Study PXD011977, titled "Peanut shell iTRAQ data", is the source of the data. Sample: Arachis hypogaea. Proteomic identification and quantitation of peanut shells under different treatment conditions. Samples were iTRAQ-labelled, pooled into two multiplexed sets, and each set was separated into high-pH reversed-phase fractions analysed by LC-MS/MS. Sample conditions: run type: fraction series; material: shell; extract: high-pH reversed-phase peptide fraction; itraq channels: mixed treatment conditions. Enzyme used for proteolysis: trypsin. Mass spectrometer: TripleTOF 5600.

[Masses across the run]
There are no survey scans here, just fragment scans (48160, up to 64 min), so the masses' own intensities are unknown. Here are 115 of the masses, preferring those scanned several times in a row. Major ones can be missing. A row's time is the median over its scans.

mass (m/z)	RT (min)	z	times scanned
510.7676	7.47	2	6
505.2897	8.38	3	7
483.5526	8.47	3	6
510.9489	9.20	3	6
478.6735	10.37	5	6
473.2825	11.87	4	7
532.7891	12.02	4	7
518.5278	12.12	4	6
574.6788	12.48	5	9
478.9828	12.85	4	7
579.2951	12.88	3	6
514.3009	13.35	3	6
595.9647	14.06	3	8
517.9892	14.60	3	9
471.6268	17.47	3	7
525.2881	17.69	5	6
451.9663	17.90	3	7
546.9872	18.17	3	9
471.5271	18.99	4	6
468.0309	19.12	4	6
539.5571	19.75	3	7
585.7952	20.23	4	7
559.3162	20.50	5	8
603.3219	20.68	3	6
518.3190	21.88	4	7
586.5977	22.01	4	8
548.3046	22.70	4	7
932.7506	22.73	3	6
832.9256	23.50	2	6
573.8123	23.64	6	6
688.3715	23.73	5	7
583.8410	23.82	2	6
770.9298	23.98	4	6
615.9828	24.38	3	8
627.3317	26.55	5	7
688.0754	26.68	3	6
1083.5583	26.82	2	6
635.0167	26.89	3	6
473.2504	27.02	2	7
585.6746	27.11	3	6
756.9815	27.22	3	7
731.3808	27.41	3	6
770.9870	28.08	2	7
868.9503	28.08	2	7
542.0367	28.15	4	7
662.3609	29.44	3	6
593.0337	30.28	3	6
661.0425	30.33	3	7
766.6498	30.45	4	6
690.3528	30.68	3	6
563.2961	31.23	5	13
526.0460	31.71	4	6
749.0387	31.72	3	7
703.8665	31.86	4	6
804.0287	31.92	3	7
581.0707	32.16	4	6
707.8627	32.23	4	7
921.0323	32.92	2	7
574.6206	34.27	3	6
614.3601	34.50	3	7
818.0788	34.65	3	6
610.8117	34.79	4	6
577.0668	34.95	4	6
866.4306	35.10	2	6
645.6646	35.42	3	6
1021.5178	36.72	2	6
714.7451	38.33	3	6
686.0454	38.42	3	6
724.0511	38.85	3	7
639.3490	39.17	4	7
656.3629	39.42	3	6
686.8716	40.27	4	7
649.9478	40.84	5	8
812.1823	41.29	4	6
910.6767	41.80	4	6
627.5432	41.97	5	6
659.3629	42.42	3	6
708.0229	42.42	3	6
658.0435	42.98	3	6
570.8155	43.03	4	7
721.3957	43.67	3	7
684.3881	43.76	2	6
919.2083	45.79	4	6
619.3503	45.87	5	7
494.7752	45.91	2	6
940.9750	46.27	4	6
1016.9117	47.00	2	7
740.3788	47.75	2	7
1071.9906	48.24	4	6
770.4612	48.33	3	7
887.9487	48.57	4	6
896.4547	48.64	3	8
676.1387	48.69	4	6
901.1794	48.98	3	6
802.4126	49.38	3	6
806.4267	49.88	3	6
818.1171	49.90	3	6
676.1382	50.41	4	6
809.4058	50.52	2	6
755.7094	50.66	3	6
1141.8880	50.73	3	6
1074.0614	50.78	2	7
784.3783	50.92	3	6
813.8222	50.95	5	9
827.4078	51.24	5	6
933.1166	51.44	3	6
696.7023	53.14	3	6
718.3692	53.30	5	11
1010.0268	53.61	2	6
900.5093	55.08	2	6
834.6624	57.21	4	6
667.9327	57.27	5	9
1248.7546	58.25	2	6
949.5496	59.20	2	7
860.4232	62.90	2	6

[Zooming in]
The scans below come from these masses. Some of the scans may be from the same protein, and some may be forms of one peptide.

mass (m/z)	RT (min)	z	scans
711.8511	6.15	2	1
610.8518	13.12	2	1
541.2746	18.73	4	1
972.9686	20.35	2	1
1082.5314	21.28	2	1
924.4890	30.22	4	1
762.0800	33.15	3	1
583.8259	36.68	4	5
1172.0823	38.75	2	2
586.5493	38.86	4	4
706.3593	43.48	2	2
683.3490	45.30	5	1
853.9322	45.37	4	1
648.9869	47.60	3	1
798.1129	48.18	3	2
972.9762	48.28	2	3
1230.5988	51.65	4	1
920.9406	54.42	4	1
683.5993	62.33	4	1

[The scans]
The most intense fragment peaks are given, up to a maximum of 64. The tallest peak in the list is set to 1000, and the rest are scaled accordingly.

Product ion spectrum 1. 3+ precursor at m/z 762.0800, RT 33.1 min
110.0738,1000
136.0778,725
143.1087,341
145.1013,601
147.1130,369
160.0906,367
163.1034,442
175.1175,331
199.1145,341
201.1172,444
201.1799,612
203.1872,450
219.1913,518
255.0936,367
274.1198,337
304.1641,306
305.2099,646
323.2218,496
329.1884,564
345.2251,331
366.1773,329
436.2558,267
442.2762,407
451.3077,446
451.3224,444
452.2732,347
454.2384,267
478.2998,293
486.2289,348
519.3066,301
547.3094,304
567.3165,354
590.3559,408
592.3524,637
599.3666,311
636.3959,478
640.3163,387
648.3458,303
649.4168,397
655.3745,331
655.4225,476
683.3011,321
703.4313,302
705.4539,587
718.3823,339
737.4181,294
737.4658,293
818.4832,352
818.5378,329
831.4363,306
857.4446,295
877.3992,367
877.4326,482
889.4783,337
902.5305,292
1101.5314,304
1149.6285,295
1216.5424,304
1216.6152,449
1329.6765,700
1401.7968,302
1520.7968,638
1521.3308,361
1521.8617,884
Annotated peaks:
175.1175,y(1)
345.2251,y(3)
1329.6765,y(13)
592.3524,b(3)
705.4539,b(4)
818.5378,b(5)
478.2998,b(6)²⁺
110.0738,immonium H
Likeliest peptide: (+304.21)-SSLLLHIDGTSPVAEDIGR [90%]
Protein: mitochondrial processing peptidase (Ahy_A07g036377, A0A445CG04)

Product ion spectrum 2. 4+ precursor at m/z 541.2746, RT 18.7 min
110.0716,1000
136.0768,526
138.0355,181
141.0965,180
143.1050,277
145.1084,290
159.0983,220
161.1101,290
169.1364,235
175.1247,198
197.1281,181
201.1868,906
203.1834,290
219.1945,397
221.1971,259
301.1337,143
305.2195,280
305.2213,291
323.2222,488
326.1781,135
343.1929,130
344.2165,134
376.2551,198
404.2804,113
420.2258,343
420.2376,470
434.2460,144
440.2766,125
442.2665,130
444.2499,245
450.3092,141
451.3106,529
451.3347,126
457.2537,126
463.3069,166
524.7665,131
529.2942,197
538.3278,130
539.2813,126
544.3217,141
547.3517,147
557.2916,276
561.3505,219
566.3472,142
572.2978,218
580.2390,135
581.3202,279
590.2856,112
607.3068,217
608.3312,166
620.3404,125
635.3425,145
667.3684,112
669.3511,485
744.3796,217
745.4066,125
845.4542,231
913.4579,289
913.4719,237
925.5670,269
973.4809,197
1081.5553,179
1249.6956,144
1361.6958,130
Annotated peaks:
444.2499,y(4)
744.3796,y(6)
973.4809,y(8)
420.2376,b(1)
557.2916,b(2)
913.4719,b(5)
607.3068,b(12)³⁺
326.1781,y(3)-NH3
590.2856,y(5)-NH3
539.2813,b(2)-H2O
529.2942,a(2)
110.0716,immonium H
136.0768,immonium Y
Likeliest peptide: (+304.21)-DHLQN(+0.98)YIQTHYTAPR [70%]; alternatively (+304.21)-DHLQNYIQTHYTAPR as its M+1 isotope [15%]; alternatively (+304.21)-DHLQ(+0.98)NYIQTHYTAPR [15%]
Protein: mitochondrial processing peptidase (Ahy_A07g036377, A0A445CG04)

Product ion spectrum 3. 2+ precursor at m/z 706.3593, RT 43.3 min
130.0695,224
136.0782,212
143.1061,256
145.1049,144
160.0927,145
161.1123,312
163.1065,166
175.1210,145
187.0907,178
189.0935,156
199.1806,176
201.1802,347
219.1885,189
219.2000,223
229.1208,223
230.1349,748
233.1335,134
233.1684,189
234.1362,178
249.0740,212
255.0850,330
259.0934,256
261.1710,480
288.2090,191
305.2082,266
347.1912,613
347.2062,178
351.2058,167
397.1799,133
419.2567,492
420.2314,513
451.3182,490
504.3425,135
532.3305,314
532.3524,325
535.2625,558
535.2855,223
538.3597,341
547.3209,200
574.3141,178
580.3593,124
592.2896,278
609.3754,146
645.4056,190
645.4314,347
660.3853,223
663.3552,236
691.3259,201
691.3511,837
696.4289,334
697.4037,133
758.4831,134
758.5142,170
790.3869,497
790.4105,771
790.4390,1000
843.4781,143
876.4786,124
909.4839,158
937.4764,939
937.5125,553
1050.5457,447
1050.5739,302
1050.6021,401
Annotated peaks:
249.0740,y(2)
420.2314,b(1)
535.2625,b(2)
592.2896,b(3)
691.3511,b(4)
790.4390,b(5)
937.4764,b(6)
1050.5739,b(7)
663.3552,a(4)
305.2082,tag ion
Likeliest peptide: (+304.21)-DN(+0.98)GVVFLIDD [99%]
Protein: Ureidoglycolate hydrolase (Ahy_A04g018804, A0A445DEQ2)

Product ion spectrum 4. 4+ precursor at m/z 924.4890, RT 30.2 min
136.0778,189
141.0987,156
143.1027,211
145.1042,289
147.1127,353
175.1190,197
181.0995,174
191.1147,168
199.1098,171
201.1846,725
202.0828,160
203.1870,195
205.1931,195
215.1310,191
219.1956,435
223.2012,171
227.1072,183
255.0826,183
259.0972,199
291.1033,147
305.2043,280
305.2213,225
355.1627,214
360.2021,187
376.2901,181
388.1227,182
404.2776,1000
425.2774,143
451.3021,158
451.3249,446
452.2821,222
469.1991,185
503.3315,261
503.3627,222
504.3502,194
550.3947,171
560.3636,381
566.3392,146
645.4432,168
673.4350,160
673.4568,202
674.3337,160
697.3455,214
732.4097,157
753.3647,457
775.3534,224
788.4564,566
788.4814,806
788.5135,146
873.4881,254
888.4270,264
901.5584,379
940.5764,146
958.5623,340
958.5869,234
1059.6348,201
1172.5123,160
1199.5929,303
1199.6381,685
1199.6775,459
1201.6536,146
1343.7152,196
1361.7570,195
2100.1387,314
Annotated peaks:
175.1190,y(1)
360.2021,y(3)
674.3337,y(6)
1199.6381,y(11)
873.4881,y(14)²⁺
404.2776,b(1)
560.3636,b(3)
673.4568,b(4)
788.4814,b(5)
901.5584,b(6)
958.5869,b(7)
1059.6348,b(8)
1361.7570,b(11)
2100.1387,y(18)-CH4SO
940.5764,b(7)-H2O
376.2901,a(1)
425.2774,int PTII
Likeliest peptide: (+304.21)-VVGIDLGTTNSAVAAM(+15.99)EGGK(+304.21)PTIITNAEGQR [90%]
Protein: Uncharacterized protein (Ahy_B04g069270, A0A444ZC42)

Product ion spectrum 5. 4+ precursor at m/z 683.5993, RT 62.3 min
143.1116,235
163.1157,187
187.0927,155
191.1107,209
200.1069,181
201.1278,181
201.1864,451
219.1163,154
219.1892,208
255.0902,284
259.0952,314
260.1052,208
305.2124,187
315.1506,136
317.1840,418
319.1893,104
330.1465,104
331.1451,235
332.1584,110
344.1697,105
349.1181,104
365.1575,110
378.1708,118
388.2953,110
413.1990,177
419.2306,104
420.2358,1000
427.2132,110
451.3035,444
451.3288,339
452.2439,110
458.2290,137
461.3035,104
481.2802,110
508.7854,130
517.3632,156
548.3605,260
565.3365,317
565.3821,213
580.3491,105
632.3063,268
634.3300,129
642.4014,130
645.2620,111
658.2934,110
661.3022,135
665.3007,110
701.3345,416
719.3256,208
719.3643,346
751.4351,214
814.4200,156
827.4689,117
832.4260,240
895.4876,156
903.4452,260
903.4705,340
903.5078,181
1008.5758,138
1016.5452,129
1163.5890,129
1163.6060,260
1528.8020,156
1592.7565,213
Annotated peaks:
751.4351,y(3)
895.4876,y(5)
1008.5758,y(6)
420.2358,b(1)
632.3063,b(3)
719.3643,b(4)
832.4260,b(5)
903.4705,b(6)
1016.5452,b(7)
1163.5890,b(8)
1592.7565,b(12)
701.3345,b(4)-H2O
814.4200,b(5)-H2O
413.1990,int PDSI
305.2124,tag ion
Likeliest peptide: (+304.21)-DPDSIALM(+15.99)VMQAMLGSWNK(+304.21) [85%]; alternatively (+304.21)-DPDSIALMVMQAM(+15.99)LGSWNK(+304.21) [5%]; alternatively (+304.21)-DPDSIALMVM(+15.99)QAMLGSWNK(+304.21) [5%]
The fragments leave the site open.
Protein: mitochondrial processing peptidase (Ahy_A07g036377, A0A445CG04)

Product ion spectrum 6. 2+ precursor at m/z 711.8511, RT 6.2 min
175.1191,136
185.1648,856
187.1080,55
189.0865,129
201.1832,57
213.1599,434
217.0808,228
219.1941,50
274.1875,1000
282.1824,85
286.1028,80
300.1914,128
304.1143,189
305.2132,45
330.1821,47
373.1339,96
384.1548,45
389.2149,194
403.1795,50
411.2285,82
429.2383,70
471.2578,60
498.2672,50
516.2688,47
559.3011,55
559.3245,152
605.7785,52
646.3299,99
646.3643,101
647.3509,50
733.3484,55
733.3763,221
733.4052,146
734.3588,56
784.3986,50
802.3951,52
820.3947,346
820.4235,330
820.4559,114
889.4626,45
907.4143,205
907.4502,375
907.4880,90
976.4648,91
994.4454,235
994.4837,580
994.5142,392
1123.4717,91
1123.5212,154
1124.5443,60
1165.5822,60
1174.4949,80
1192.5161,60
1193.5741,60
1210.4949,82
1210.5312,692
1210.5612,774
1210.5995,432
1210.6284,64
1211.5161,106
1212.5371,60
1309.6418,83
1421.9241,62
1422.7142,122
Annotated peaks:
175.1191,y(1)
274.1875,y(2)
389.2149,y(3)
559.3245,y(5)
646.3643,y(6)
733.3763,y(7)
820.4235,y(8)
907.4502,y(9)
994.4837,y(10)
1123.5212,y(11)
1210.5612,y(12)
605.7785,y(12)²⁺
1309.6418,y(13)
213.1599,b(2)
300.1914,b(3)
429.2383,b(4)
516.2688,b(5)
471.2578,y(4)-NH3
802.3951,y(8)-H2O
976.4648,y(10)-H2O
282.1824,b(3)-H2O
411.2285,b(4)-H2O
185.1648,a(2)
1422.7142,precursor
187.1080,int VS
189.0865,int SE-CO
217.0808,int SE
286.1028,int SES-H2O
304.1143,int SES
Likeliest peptide: LVSESSSSSAVDVR [99%]
Protein: Cupin type-2 domain-containing protein (Ahy_A06g027487, A0A445CNY5)

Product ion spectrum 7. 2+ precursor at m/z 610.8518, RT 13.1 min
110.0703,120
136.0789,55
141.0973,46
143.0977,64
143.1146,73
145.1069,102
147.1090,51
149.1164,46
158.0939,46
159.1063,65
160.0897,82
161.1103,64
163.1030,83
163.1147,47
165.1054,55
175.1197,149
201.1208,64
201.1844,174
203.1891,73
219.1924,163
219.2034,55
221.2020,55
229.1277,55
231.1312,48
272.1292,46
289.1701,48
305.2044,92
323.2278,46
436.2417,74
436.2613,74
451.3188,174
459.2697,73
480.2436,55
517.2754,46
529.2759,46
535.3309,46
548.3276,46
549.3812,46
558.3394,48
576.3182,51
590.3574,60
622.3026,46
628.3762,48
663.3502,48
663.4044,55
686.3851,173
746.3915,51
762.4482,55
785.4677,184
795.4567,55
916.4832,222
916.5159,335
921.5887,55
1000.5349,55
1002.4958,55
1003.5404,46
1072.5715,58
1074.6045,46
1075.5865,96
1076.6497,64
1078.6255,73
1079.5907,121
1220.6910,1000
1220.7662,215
Annotated peaks:
175.1197,y(1)
459.2697,y(4)
558.3394,y(5)
686.3851,y(6)
785.4677,y(7)
436.2613,b(1)
535.3309,b(2)
762.4482,b(4)
158.0939,y(1)-NH3
Likeliest peptide: (+304.21)-MVQVAVNR [90%]
Protein: Arginine biosynthesis bifunctional protein ArgJ, chloroplastic (Ahy_B02g059035, A0A445AFY6)

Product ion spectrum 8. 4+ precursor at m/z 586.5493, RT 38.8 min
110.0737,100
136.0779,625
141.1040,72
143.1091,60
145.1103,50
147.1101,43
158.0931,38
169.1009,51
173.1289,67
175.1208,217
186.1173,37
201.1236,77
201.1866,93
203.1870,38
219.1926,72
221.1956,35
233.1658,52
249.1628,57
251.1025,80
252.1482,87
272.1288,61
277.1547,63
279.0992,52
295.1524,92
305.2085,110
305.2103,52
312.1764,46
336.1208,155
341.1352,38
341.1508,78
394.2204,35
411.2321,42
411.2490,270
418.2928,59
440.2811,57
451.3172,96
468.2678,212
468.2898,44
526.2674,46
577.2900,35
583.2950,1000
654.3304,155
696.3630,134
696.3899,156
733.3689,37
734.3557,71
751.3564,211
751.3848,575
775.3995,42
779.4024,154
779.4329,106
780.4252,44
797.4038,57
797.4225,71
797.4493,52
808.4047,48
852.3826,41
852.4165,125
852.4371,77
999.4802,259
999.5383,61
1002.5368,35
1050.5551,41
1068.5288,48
Annotated peaks:
175.1208,y(1)
312.1764,y(2)
411.2490,y(3)
526.2674,y(4)
654.3304,y(6)
751.3848,y(7)
852.4371,y(8)
468.2678,b(1)
583.2950,b(2)
696.3899,b(3)
797.4225,b(4)
158.0931,y(1)-NH3
295.1524,y(2)-NH3
394.2204,y(3)-NH3
733.3689,y(7)-H2O
734.3557,y(7)-NH3
779.4329,b(4)-H2O
1050.5551,b(7)-H2O
440.2811,a(1)
173.1289,int TV-CO
201.1236,int TV
251.1025,int DY-CO
277.1547,int YL
279.0992,int DY
336.1208,int GDY
110.0737,immonium H
136.0779,immonium Y
305.2103,tag ion
Likeliest peptide: (+304.21)-YDLTVGDYLFTPAGDVHR [99%]
Protein: Cupin type-2 domain-containing protein (Ahy_A06g027487, A0A445CNY5)

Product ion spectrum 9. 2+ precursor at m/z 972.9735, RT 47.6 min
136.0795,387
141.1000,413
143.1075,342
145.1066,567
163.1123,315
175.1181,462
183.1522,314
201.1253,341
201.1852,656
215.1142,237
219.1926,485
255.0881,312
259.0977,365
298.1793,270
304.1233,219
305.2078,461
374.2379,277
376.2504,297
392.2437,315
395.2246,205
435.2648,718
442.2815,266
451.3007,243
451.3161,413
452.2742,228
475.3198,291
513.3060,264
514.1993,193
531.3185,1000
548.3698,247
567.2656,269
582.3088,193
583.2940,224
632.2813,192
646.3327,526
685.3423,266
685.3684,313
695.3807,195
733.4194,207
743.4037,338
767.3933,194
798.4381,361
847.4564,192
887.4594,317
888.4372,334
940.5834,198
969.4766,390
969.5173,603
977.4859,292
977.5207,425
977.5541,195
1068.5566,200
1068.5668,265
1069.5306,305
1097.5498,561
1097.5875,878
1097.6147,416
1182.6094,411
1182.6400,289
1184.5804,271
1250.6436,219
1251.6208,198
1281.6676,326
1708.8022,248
Annotated peaks:
175.1181,y(1)
435.2648,y(3)
977.5207,y(8)
392.2437,b(1)
Likeliest peptide: (+304.21)-STSDASDGALWDIFR [90%]
Protein: Lysine-specific demethylase (Ahy_A09g041885, A0A445BE94)

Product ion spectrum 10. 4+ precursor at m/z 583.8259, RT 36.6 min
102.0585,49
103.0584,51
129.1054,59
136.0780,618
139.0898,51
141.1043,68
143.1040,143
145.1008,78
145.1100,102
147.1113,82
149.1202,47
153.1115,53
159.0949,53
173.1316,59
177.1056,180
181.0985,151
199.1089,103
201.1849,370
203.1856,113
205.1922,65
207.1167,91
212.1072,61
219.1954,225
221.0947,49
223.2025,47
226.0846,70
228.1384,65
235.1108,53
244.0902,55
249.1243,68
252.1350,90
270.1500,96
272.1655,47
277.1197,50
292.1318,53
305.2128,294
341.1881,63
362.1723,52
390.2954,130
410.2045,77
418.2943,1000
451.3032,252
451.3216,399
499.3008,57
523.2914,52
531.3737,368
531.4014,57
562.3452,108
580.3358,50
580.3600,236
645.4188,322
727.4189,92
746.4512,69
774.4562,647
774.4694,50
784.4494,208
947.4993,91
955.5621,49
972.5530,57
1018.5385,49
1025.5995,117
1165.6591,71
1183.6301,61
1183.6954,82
Annotated peaks:
451.3216,y(1)
580.3600,y(2)
727.4189,y(3)
784.4494,y(4)
947.4993,y(5)
1018.5385,y(6)
418.2943,b(1)
531.3737,b(2)
645.4188,b(3)
774.4694,b(4)
972.5530,b(6)
562.3452,y(2)-H2O
1025.5995,b(7)-H2O
1183.6301,b(9)-H2O
390.2954,a(1)
244.0902,int NE
136.0780,immonium Y
305.2128,tag ion
Likeliest peptide: (+304.21)-IINEPTAASLAYGFEK(+304.21) [99%]
Protein: Uncharacterized protein (Ahy_B04g069270, A0A444ZC42)

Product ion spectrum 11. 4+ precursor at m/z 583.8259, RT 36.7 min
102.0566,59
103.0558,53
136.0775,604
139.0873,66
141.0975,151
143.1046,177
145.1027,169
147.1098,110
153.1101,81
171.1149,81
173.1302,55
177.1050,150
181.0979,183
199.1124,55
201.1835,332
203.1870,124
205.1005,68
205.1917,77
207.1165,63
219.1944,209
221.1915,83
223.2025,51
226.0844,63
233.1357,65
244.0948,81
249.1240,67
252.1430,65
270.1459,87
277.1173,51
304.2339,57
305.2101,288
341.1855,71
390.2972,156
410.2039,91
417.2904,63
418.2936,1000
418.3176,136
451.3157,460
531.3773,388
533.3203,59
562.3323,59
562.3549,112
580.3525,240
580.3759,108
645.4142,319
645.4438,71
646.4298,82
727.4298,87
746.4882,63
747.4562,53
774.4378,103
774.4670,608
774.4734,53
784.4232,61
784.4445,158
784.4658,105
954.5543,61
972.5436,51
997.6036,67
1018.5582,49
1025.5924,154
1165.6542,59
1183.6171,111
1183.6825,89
Same precursor as scan 10 and at about the same time. Recurring here: scan 10's b(3), b(4), b(6), y(1), y(2), y(3), y(4) and y(6).
Annotated peaks:
451.3157,y(1)
580.3525,y(2)
727.4298,y(3)
784.4445,y(4)
1018.5582,y(6)
418.2936,b(1)
531.3773,b(2)
645.4142,b(3)
774.4670,b(4)
972.5436,b(6)
562.3549,y(2)-H2O
954.5543,b(6)-H2O
1025.5924,b(7)-H2O
1183.6825,b(9)-H2O
390.2972,a(1)
249.1240,int FE-CO
277.1173,int FE
136.0775,immonium Y
305.2101,tag ion
Likeliest peptide: (+304.21)-IINEPTAASLAYGFEK(+304.21) [99%]
Protein: Uncharacterized protein (Ahy_B04g069270, A0A444ZC42)

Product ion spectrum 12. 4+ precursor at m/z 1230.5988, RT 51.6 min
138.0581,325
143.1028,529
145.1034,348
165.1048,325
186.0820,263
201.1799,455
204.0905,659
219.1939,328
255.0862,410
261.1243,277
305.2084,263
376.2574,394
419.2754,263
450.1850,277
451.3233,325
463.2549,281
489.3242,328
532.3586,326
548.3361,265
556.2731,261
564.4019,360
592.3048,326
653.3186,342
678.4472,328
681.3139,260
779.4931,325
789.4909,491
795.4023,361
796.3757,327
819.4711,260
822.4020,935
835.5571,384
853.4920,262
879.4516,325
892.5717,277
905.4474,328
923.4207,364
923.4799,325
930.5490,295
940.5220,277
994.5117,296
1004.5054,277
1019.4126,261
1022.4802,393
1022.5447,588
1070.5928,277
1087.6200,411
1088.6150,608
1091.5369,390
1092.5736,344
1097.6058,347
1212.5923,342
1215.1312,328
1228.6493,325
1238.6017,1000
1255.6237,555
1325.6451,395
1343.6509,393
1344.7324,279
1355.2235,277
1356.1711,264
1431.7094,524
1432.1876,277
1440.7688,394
Annotated peaks: no ion series assigned
Likeliest peptide: not identified

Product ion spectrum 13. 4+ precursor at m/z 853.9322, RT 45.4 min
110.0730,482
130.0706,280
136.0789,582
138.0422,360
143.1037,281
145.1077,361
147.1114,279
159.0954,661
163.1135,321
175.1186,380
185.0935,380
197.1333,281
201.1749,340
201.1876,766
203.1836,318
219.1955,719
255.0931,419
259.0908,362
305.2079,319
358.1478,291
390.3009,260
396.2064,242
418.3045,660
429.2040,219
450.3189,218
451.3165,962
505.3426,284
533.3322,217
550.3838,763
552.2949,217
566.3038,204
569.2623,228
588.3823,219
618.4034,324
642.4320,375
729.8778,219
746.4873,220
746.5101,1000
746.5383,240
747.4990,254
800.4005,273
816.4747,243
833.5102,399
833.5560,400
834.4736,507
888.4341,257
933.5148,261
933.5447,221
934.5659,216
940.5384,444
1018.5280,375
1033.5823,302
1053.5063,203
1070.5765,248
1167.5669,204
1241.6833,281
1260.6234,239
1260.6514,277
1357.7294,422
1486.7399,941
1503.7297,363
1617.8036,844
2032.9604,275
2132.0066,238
Annotated peaks:
451.3165,y(1)
550.3838,y(2)
746.5101,y(4)
833.5560,y(5)
418.3045,b(1)
618.4034,b(3)
834.4736,b(5)
933.5447,b(6)
1357.7294,b(10)
1486.7399,b(11)
1617.8036,b(12)
816.4747,b(5)-H2O
800.4005,b(12)-H2O²⁺
2132.0066,b(17)-H2O
390.3009,a(1)
110.0730,immonium H
Likeliest peptide: (+304.21)-ISLSEVHTADEMWTSGTMGELSPVVK(+304.21) [90%]
Protein: FAM86 N-terminal domain-containing protein (Ahy_A06g027425, A0A445CNL7)

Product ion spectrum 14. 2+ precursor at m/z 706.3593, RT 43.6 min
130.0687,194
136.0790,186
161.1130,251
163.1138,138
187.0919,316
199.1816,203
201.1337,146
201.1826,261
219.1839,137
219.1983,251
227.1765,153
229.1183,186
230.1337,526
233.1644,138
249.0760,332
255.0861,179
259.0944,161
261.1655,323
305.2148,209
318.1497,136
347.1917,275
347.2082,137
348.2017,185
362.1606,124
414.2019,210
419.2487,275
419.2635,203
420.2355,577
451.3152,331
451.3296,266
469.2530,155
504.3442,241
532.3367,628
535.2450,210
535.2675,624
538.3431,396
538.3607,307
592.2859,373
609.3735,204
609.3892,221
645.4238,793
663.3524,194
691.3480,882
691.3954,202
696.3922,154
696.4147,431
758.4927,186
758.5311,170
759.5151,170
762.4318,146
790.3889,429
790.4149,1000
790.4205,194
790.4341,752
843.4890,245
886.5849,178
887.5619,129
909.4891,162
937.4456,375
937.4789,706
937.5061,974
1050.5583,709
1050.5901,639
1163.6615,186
The same precursor as scan 3 and at about the same time. Shared peaks include that scan's b(1), b(2), b(3), b(4), b(5), b(7) and y(2).
Annotated peaks:
249.0760,y(2)
362.1606,y(3)
420.2355,b(1)
535.2675,b(2)
592.2859,b(3)
691.3480,b(4)
790.4205,b(5)
937.5061,b(6)
1050.5901,b(7)
1163.6615,b(8)
762.4318,a(5)
305.2148,tag ion
Likeliest peptide: (+304.21)-DN(+0.98)GVVFLIDD [99%]
Protein: Ureidoglycolate hydrolase (Ahy_A04g018804, A0A445DEQ2)

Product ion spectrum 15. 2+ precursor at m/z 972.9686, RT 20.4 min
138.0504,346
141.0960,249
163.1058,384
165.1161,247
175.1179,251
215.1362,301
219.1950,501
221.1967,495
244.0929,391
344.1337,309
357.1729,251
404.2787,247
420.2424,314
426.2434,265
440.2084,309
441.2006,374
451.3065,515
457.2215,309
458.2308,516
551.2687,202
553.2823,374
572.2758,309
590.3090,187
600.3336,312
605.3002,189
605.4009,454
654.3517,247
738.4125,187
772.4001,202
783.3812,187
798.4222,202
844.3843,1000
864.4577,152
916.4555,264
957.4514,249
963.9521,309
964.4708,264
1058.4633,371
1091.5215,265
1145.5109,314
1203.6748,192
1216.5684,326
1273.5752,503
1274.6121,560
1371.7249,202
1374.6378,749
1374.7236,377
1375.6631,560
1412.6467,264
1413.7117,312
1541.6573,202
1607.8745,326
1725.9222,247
Annotated peaks:
175.1179,y(1)
844.3843,y(7)
957.4514,y(8)
1216.5684,y(11)
1273.5752,y(12)
1374.6378,y(13)
244.0929,b(2)
357.1729,b(3)
458.2308,b(4)
440.2084,b(4)-H2O
441.2006,b(4)-NH3
654.3517,b(6)-H2O
783.3812,b(8)-NH3
963.9521,precursor-H2O²⁺
964.4708,precursor-NH3²⁺
Likeliest peptide: QDITITGASTLPNDEVDR [90%]
Protein: Uncharacterized protein (Ahy_B04g069270, A0A444ZC42)

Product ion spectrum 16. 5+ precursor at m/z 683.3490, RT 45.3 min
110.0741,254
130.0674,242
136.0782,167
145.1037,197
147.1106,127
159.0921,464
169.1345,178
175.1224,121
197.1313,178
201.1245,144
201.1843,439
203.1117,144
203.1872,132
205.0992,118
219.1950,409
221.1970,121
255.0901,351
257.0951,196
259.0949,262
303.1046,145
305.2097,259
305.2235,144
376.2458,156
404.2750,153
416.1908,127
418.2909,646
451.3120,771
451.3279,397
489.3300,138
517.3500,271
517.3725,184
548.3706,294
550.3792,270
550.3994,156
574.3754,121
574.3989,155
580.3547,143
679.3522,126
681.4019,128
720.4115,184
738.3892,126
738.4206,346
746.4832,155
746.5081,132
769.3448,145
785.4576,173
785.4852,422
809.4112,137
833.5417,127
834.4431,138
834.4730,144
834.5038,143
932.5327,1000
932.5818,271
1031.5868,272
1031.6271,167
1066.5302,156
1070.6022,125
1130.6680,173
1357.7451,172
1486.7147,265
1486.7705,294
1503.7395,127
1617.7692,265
The same neutral mass as scan 13, at another charge and at about the same time. Shared peaks include scan 13's b(5), b(10), b(11), b(12), y(1), y(2), y(4) and y(5).
Annotated peaks:
451.3120,y(1)
550.3792,y(2)
746.5081,y(4)
833.5417,y(5)
418.2909,b(1)
834.4730,b(5)
1070.6022,b(7)
1357.7451,b(10)
679.3522,b(10)²⁺
1486.7705,b(11)
1617.7692,b(12)
809.4112,b(12)²⁺
1066.5302,b(17)-H2O²⁺
110.0741,immonium H
159.0921,immonium W
305.2097,tag ion
Likeliest peptide: (+304.21)-ISLSEVHTADEMWTSGTMGELSPVVK(+304.21) [90%]
Protein: FAM86 N-terminal domain-containing protein (Ahy_A06g027425, A0A445CNL7)

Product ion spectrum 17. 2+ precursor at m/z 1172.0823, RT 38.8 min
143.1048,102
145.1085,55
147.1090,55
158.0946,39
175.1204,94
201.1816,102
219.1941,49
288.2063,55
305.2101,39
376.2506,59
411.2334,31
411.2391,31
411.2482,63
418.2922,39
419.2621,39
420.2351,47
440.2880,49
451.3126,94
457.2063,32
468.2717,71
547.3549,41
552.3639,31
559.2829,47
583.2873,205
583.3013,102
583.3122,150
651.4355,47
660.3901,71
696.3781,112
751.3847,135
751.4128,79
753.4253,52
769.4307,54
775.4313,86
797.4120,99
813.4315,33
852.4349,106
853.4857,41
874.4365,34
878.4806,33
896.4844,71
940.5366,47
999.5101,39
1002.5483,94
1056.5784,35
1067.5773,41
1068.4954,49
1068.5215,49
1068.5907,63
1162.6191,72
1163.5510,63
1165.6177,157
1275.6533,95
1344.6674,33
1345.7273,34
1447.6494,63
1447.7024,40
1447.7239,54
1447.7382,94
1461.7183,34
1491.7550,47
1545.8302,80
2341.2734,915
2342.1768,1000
Same neutral mass as scan 8, in a different charge state and at about the same time. The peaks in common include scan 8's b(1), b(2), b(3), y(1), y(3), y(7) and y(8).
Annotated peaks:
175.1204,y(1)
411.2482,y(3)
751.3847,y(7)
852.4349,y(8)
999.5101,y(9)
1275.6533,y(11)
1447.7024,y(13)
468.2717,b(1)
583.3013,b(2)
696.3781,b(3)
1491.7550,b(10)
158.0946,y(1)-NH3
878.4806,b(5)-H2O
440.2880,a(1)
Likeliest peptide: (+304.21)-YDLTVGDYLFTPAGDVHR [99%]
Protein: Cupin type-2 domain-containing protein (Ahy_A06g027487, A0A445CNY5)
Likely also present: (+304.21)-AGGLGDLNYPLISDVTK(+304.21) [z=2] - y(2) 552.3639, y(3) 651.4355, b(6) 775.4313, b(8) 1002.5483, b(9) 1165.6177

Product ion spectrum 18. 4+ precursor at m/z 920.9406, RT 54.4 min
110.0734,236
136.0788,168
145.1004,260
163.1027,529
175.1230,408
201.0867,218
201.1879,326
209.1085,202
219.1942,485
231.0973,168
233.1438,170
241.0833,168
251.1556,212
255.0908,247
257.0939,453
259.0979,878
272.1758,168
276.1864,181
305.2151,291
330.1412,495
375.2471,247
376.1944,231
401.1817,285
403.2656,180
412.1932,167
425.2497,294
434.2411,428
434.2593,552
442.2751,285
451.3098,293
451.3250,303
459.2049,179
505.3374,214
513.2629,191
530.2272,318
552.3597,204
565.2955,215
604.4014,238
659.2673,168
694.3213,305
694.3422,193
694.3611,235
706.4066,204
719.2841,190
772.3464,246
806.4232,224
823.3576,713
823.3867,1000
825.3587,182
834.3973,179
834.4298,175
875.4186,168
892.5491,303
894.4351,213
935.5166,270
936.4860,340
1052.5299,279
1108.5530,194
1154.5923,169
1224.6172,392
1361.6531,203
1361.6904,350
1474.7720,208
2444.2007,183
Annotated peaks:
442.2751,y(4)
1224.6172,y(11)
1361.6904,y(12)
1474.7720,y(13)
806.4232,y(14)²⁺
434.2593,b(1)
565.2955,b(2)
694.3422,b(3)
823.3867,b(4)
425.2497,y(4)-NH3
459.2049,int TEEV
110.0734,immonium H
305.2151,tag ion
Likeliest peptide: (+304.21)-EMEEVEGQTEEVIFDHLHATAFQYTPLGR [90%]
Protein: mitochondrial processing peptidase (Ahy_A07g036377, A0A445CG04)

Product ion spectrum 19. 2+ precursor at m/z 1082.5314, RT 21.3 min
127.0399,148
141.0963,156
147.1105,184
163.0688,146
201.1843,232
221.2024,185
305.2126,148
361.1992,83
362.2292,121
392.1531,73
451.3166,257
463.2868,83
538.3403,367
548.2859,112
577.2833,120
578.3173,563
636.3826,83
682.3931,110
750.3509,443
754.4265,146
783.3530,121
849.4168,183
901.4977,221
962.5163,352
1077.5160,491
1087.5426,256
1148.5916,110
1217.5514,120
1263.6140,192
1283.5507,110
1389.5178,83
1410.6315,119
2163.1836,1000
Annotated peaks:
451.3166,y(1)
538.3403,y(2)
754.4265,y(4)
901.4977,y(5)
1087.5426,y(7)
362.2292,b(1)
463.2868,b(2)
578.3173,b(3)
750.3509,b(5)
849.4168,b(6)
962.5163,b(7)
1077.5160,b(8)
1148.5916,b(9)
1263.6140,b(10)
305.2126,tag ion
Likeliest peptide: (+304.21)-GTDGDVIDADFTDSK(+304.21) [99%]
Protein: Uncharacterized protein (Ahy_B04g069270, A0A444ZC42)

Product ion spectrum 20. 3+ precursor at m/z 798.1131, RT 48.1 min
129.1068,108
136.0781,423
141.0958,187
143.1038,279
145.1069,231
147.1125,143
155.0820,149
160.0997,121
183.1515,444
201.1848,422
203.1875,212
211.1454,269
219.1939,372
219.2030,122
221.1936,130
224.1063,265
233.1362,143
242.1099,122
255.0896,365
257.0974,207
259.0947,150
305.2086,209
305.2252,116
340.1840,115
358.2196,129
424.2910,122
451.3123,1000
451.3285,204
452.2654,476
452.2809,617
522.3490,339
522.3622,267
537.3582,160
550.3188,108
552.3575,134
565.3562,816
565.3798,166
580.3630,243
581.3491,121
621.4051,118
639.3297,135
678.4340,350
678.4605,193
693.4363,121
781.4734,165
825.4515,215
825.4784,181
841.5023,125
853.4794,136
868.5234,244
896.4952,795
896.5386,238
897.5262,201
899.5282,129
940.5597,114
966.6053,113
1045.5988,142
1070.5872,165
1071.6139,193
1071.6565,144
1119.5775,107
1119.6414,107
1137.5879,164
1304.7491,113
Annotated peaks:
451.3123,y(1)
522.3490,y(2)
678.4340,y(4)
841.5023,y(5)
1045.5988,y(7)
452.2809,b(1)
565.3562,b(2)
825.4784,b(4)
896.4952,b(5)
424.2910,a(1)
537.3582,a(2)
242.1099,int PGS
136.0781,immonium Y
305.2086,tag ion
Likeliest peptide: (+304.21)-FLPYAPGSPLFGYGVAK(+304.21) [99%]
Protein: 2-alkenal reductase (NADP(+)-dependent) (Ahy_A02g009978, A0A445EIT0)

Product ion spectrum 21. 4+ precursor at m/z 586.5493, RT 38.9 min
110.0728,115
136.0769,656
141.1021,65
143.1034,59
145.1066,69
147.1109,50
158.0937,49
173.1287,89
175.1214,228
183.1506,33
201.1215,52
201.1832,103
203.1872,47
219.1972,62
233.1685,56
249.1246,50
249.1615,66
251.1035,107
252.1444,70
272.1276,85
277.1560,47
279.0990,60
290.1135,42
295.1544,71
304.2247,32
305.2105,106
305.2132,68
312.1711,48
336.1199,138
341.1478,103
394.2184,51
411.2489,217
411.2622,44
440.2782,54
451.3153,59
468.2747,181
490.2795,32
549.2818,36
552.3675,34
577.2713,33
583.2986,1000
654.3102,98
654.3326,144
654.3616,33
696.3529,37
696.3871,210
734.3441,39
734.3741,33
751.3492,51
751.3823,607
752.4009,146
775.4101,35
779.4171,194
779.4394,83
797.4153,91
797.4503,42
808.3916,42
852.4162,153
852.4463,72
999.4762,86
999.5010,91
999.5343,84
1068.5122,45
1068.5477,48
Same precursor as scan 8 and at about the same time. Shared peaks include scan 8's b(1), b(2), b(3), y(1), y(3), y(6), y(7) and y(8).
Annotated peaks:
175.1214,y(1)
411.2489,y(3)
654.3326,y(6)
751.3823,y(7)
852.4463,y(8)
999.5010,y(9)
468.2747,b(1)
583.2986,b(2)
696.3871,b(3)
797.4503,b(4)
1068.5477,b(7)
158.0937,y(1)-NH3
295.1544,y(2)-NH3
394.2184,y(3)-NH3
734.3441,y(7)-NH3
779.4171,b(4)-H2O
440.2782,a(1)
173.1287,int TV-CO
201.1215,int TV
249.1246,int FT
249.1615,int YL-CO
251.1035,int DY-CO
277.1560,int YL
279.0990,int DY
336.1199,int GDY
341.1478,int PAGD
577.2713,int PAGDVH
110.0728,immonium H
136.0769,immonium Y
305.2132,tag ion
Likeliest peptide: (+304.21)-YDLTVGDYLFTPAGDVHR [99%]
Protein: Cupin type-2 domain-containing protein (Ahy_A06g027487, A0A445CNY5)

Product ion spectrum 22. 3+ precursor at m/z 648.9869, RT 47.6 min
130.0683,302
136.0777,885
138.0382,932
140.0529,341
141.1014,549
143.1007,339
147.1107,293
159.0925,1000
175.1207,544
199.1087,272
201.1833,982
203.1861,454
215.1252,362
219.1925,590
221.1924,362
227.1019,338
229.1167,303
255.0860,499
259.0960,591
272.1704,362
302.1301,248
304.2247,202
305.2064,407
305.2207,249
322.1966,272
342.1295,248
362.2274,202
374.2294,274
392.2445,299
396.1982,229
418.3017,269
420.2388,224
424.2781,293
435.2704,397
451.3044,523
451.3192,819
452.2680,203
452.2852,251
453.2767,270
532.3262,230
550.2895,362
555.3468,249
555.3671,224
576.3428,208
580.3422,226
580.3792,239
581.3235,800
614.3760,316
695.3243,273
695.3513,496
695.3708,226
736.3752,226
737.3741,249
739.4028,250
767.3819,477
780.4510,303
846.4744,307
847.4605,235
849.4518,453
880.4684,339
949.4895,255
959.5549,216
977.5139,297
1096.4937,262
Same neutral mass as scan 9, at another charge and at about the same time. Shared peaks include that scan's b(1), y(1), y(3) and y(8).
Annotated peaks:
175.1207,y(1)
435.2704,y(3)
550.2895,y(4)
736.3752,y(5)
849.4518,y(6)
977.5139,y(8)
392.2445,b(1)
695.3513,b(4)
1096.4937,b(9)
159.0925,immonium W
Likeliest peptide: (+304.21)-STSDASDGALWDIFR [99%]
Protein: Lysine-specific demethylase (Ahy_A09g041885, A0A445BE94)

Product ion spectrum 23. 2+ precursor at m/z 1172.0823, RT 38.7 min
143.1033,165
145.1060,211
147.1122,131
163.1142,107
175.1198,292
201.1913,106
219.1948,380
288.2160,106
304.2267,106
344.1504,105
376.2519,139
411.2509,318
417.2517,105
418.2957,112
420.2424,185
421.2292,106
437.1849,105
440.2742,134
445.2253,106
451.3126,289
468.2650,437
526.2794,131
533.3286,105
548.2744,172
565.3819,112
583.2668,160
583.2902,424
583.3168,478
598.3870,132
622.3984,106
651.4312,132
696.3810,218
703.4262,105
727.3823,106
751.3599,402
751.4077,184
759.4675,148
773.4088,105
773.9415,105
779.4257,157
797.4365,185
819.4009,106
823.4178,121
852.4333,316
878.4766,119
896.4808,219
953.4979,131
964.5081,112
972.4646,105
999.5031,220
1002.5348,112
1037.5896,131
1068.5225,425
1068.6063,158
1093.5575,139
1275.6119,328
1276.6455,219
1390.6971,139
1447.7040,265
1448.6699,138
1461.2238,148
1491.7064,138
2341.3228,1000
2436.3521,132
Same precursor as scan 17 and at about the same time. Shared peaks include scan 17's b(3), y(1), y(3), y(8), y(9) and y(13).
Annotated peaks:
175.1198,y(1)
411.2509,y(3)
526.2794,y(4)
583.2902,y(5)
852.4333,y(8)
999.5031,y(9)
1390.6971,y(12)
1447.7040,y(13)
696.3810,b(3)
797.4365,b(4)
548.2744,y(10)-NH3²⁺
779.4257,b(4)-H2O
878.4766,b(5)-H2O
440.2742,a(1)
Likeliest peptide: (+304.21)-YDLTVGDYLFTPAGDVHR [98%]
Protein: Cupin type-2 domain-containing protein (Ahy_A06g027487, A0A445CNY5)

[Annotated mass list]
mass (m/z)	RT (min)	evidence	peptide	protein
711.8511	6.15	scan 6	LVSESSSSSAVDVR	Cupin type-2 domain-containing protein (A0A445CNY5)
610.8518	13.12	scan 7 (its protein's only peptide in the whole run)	(+304.21)-MVQVAVNR	Arginine biosynthesis bifunctional protein ArgJ, chloroplastic (A0A445AFY6) (rests on one peptide)
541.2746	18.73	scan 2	(+304.21)-DHLQN(+0.98)YIQTHYTAPR (modification uncertain)	mitochondrial processing peptidase (A0A445CG04)
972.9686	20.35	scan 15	QDITITGASTLPNDEVDR	Uncharacterized protein (A0A444ZC42)
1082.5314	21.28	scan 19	(+304.21)-GTDGDVIDADFTDSK(+304.21)	Uncharacterized protein (A0A444ZC42)
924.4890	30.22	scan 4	(+304.21)-VVGIDLGTTNSAVAAM(+15.99)EGGK(+304.21)PTIITNAEGQR	Uncharacterized protein (A0A444ZC42)
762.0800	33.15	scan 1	(+304.21)-SSLLLHIDGTSPVAEDIGR	mitochondrial processing peptidase (A0A445CG04)
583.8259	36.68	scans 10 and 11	(+304.21)-IINEPTAASLAYGFEK(+304.21)	Uncharacterized protein (A0A444ZC42)
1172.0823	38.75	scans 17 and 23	(+304.21)-YDLTVGDYLFTPAGDVHR	Cupin type-2 domain-containing protein (A0A445CNY5)
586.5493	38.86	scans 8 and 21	(+304.21)-YDLTVGDYLFTPAGDVHR	Cupin type-2 domain-containing protein (A0A445CNY5)
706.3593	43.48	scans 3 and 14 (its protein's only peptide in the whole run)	(+304.21)-DN(+0.98)GVVFLIDD	Ureidoglycolate hydrolase (A0A445DEQ2) (rests on one peptide)
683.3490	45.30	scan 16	(+304.21)-ISLSEVHTADEMWTSGTMGELSPVVK(+304.21)	FAM86 N-terminal domain-containing protein (A0A445CNL7)
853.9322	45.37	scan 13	(+304.21)-ISLSEVHTADEMWTSGTMGELSPVVK(+304.21)	FAM86 N-terminal domain-containing protein (A0A445CNL7)
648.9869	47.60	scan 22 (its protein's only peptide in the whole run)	(+304.21)-STSDASDGALWDIFR	Lysine-specific demethylase (A0A445BE94) (rests on one peptide)
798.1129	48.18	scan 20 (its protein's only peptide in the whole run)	(+304.21)-FLPYAPGSPLFGYGVAK(+304.21)	2-alkenal reductase (NADP(+)-dependent) (A0A445EIT0) (rests on one peptide)
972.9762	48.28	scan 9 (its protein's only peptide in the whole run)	(+304.21)-STSDASDGALWDIFR	Lysine-specific demethylase (A0A445BE94) (rests on one peptide)
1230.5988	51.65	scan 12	unlabelled	-
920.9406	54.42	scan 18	(+304.21)-EMEEVEGQTEEVIFDHLHATAFQYTPLGR	mitochondrial processing peptidase (A0A445CG04)
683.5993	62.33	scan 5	(+304.21)-DPDSIALM(+15.99)VMQAMLGSWNK(+304.21) (site uncertain)	mitochondrial processing peptidase (A0A445CG04)

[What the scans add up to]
- Scans 1, 2, 5 and 18: 4 peptides of mitochondrial processing peptidase (Ahy_A07g036377, A0A445CG04). These scans cover residues 220-248, 263-277, 348-366 and 447-465 of its 530 residues.
- Scans 4, 10, 11, 15 and 19: 4 peptides of Uncharacterized protein (Ahy_B04g069270, A0A444ZC42). These scans cover residues 71-101, 235-250, 559-576 and 690-704 of its 842 residues.
- Scans 6, 8, 17, 21 and 23: 2 peptides of Cupin type-2 domain-containing protein (Ahy_A06g027487, A0A445CNY5). These scans cover residues 59-72 and 251-268 of its 306 residues.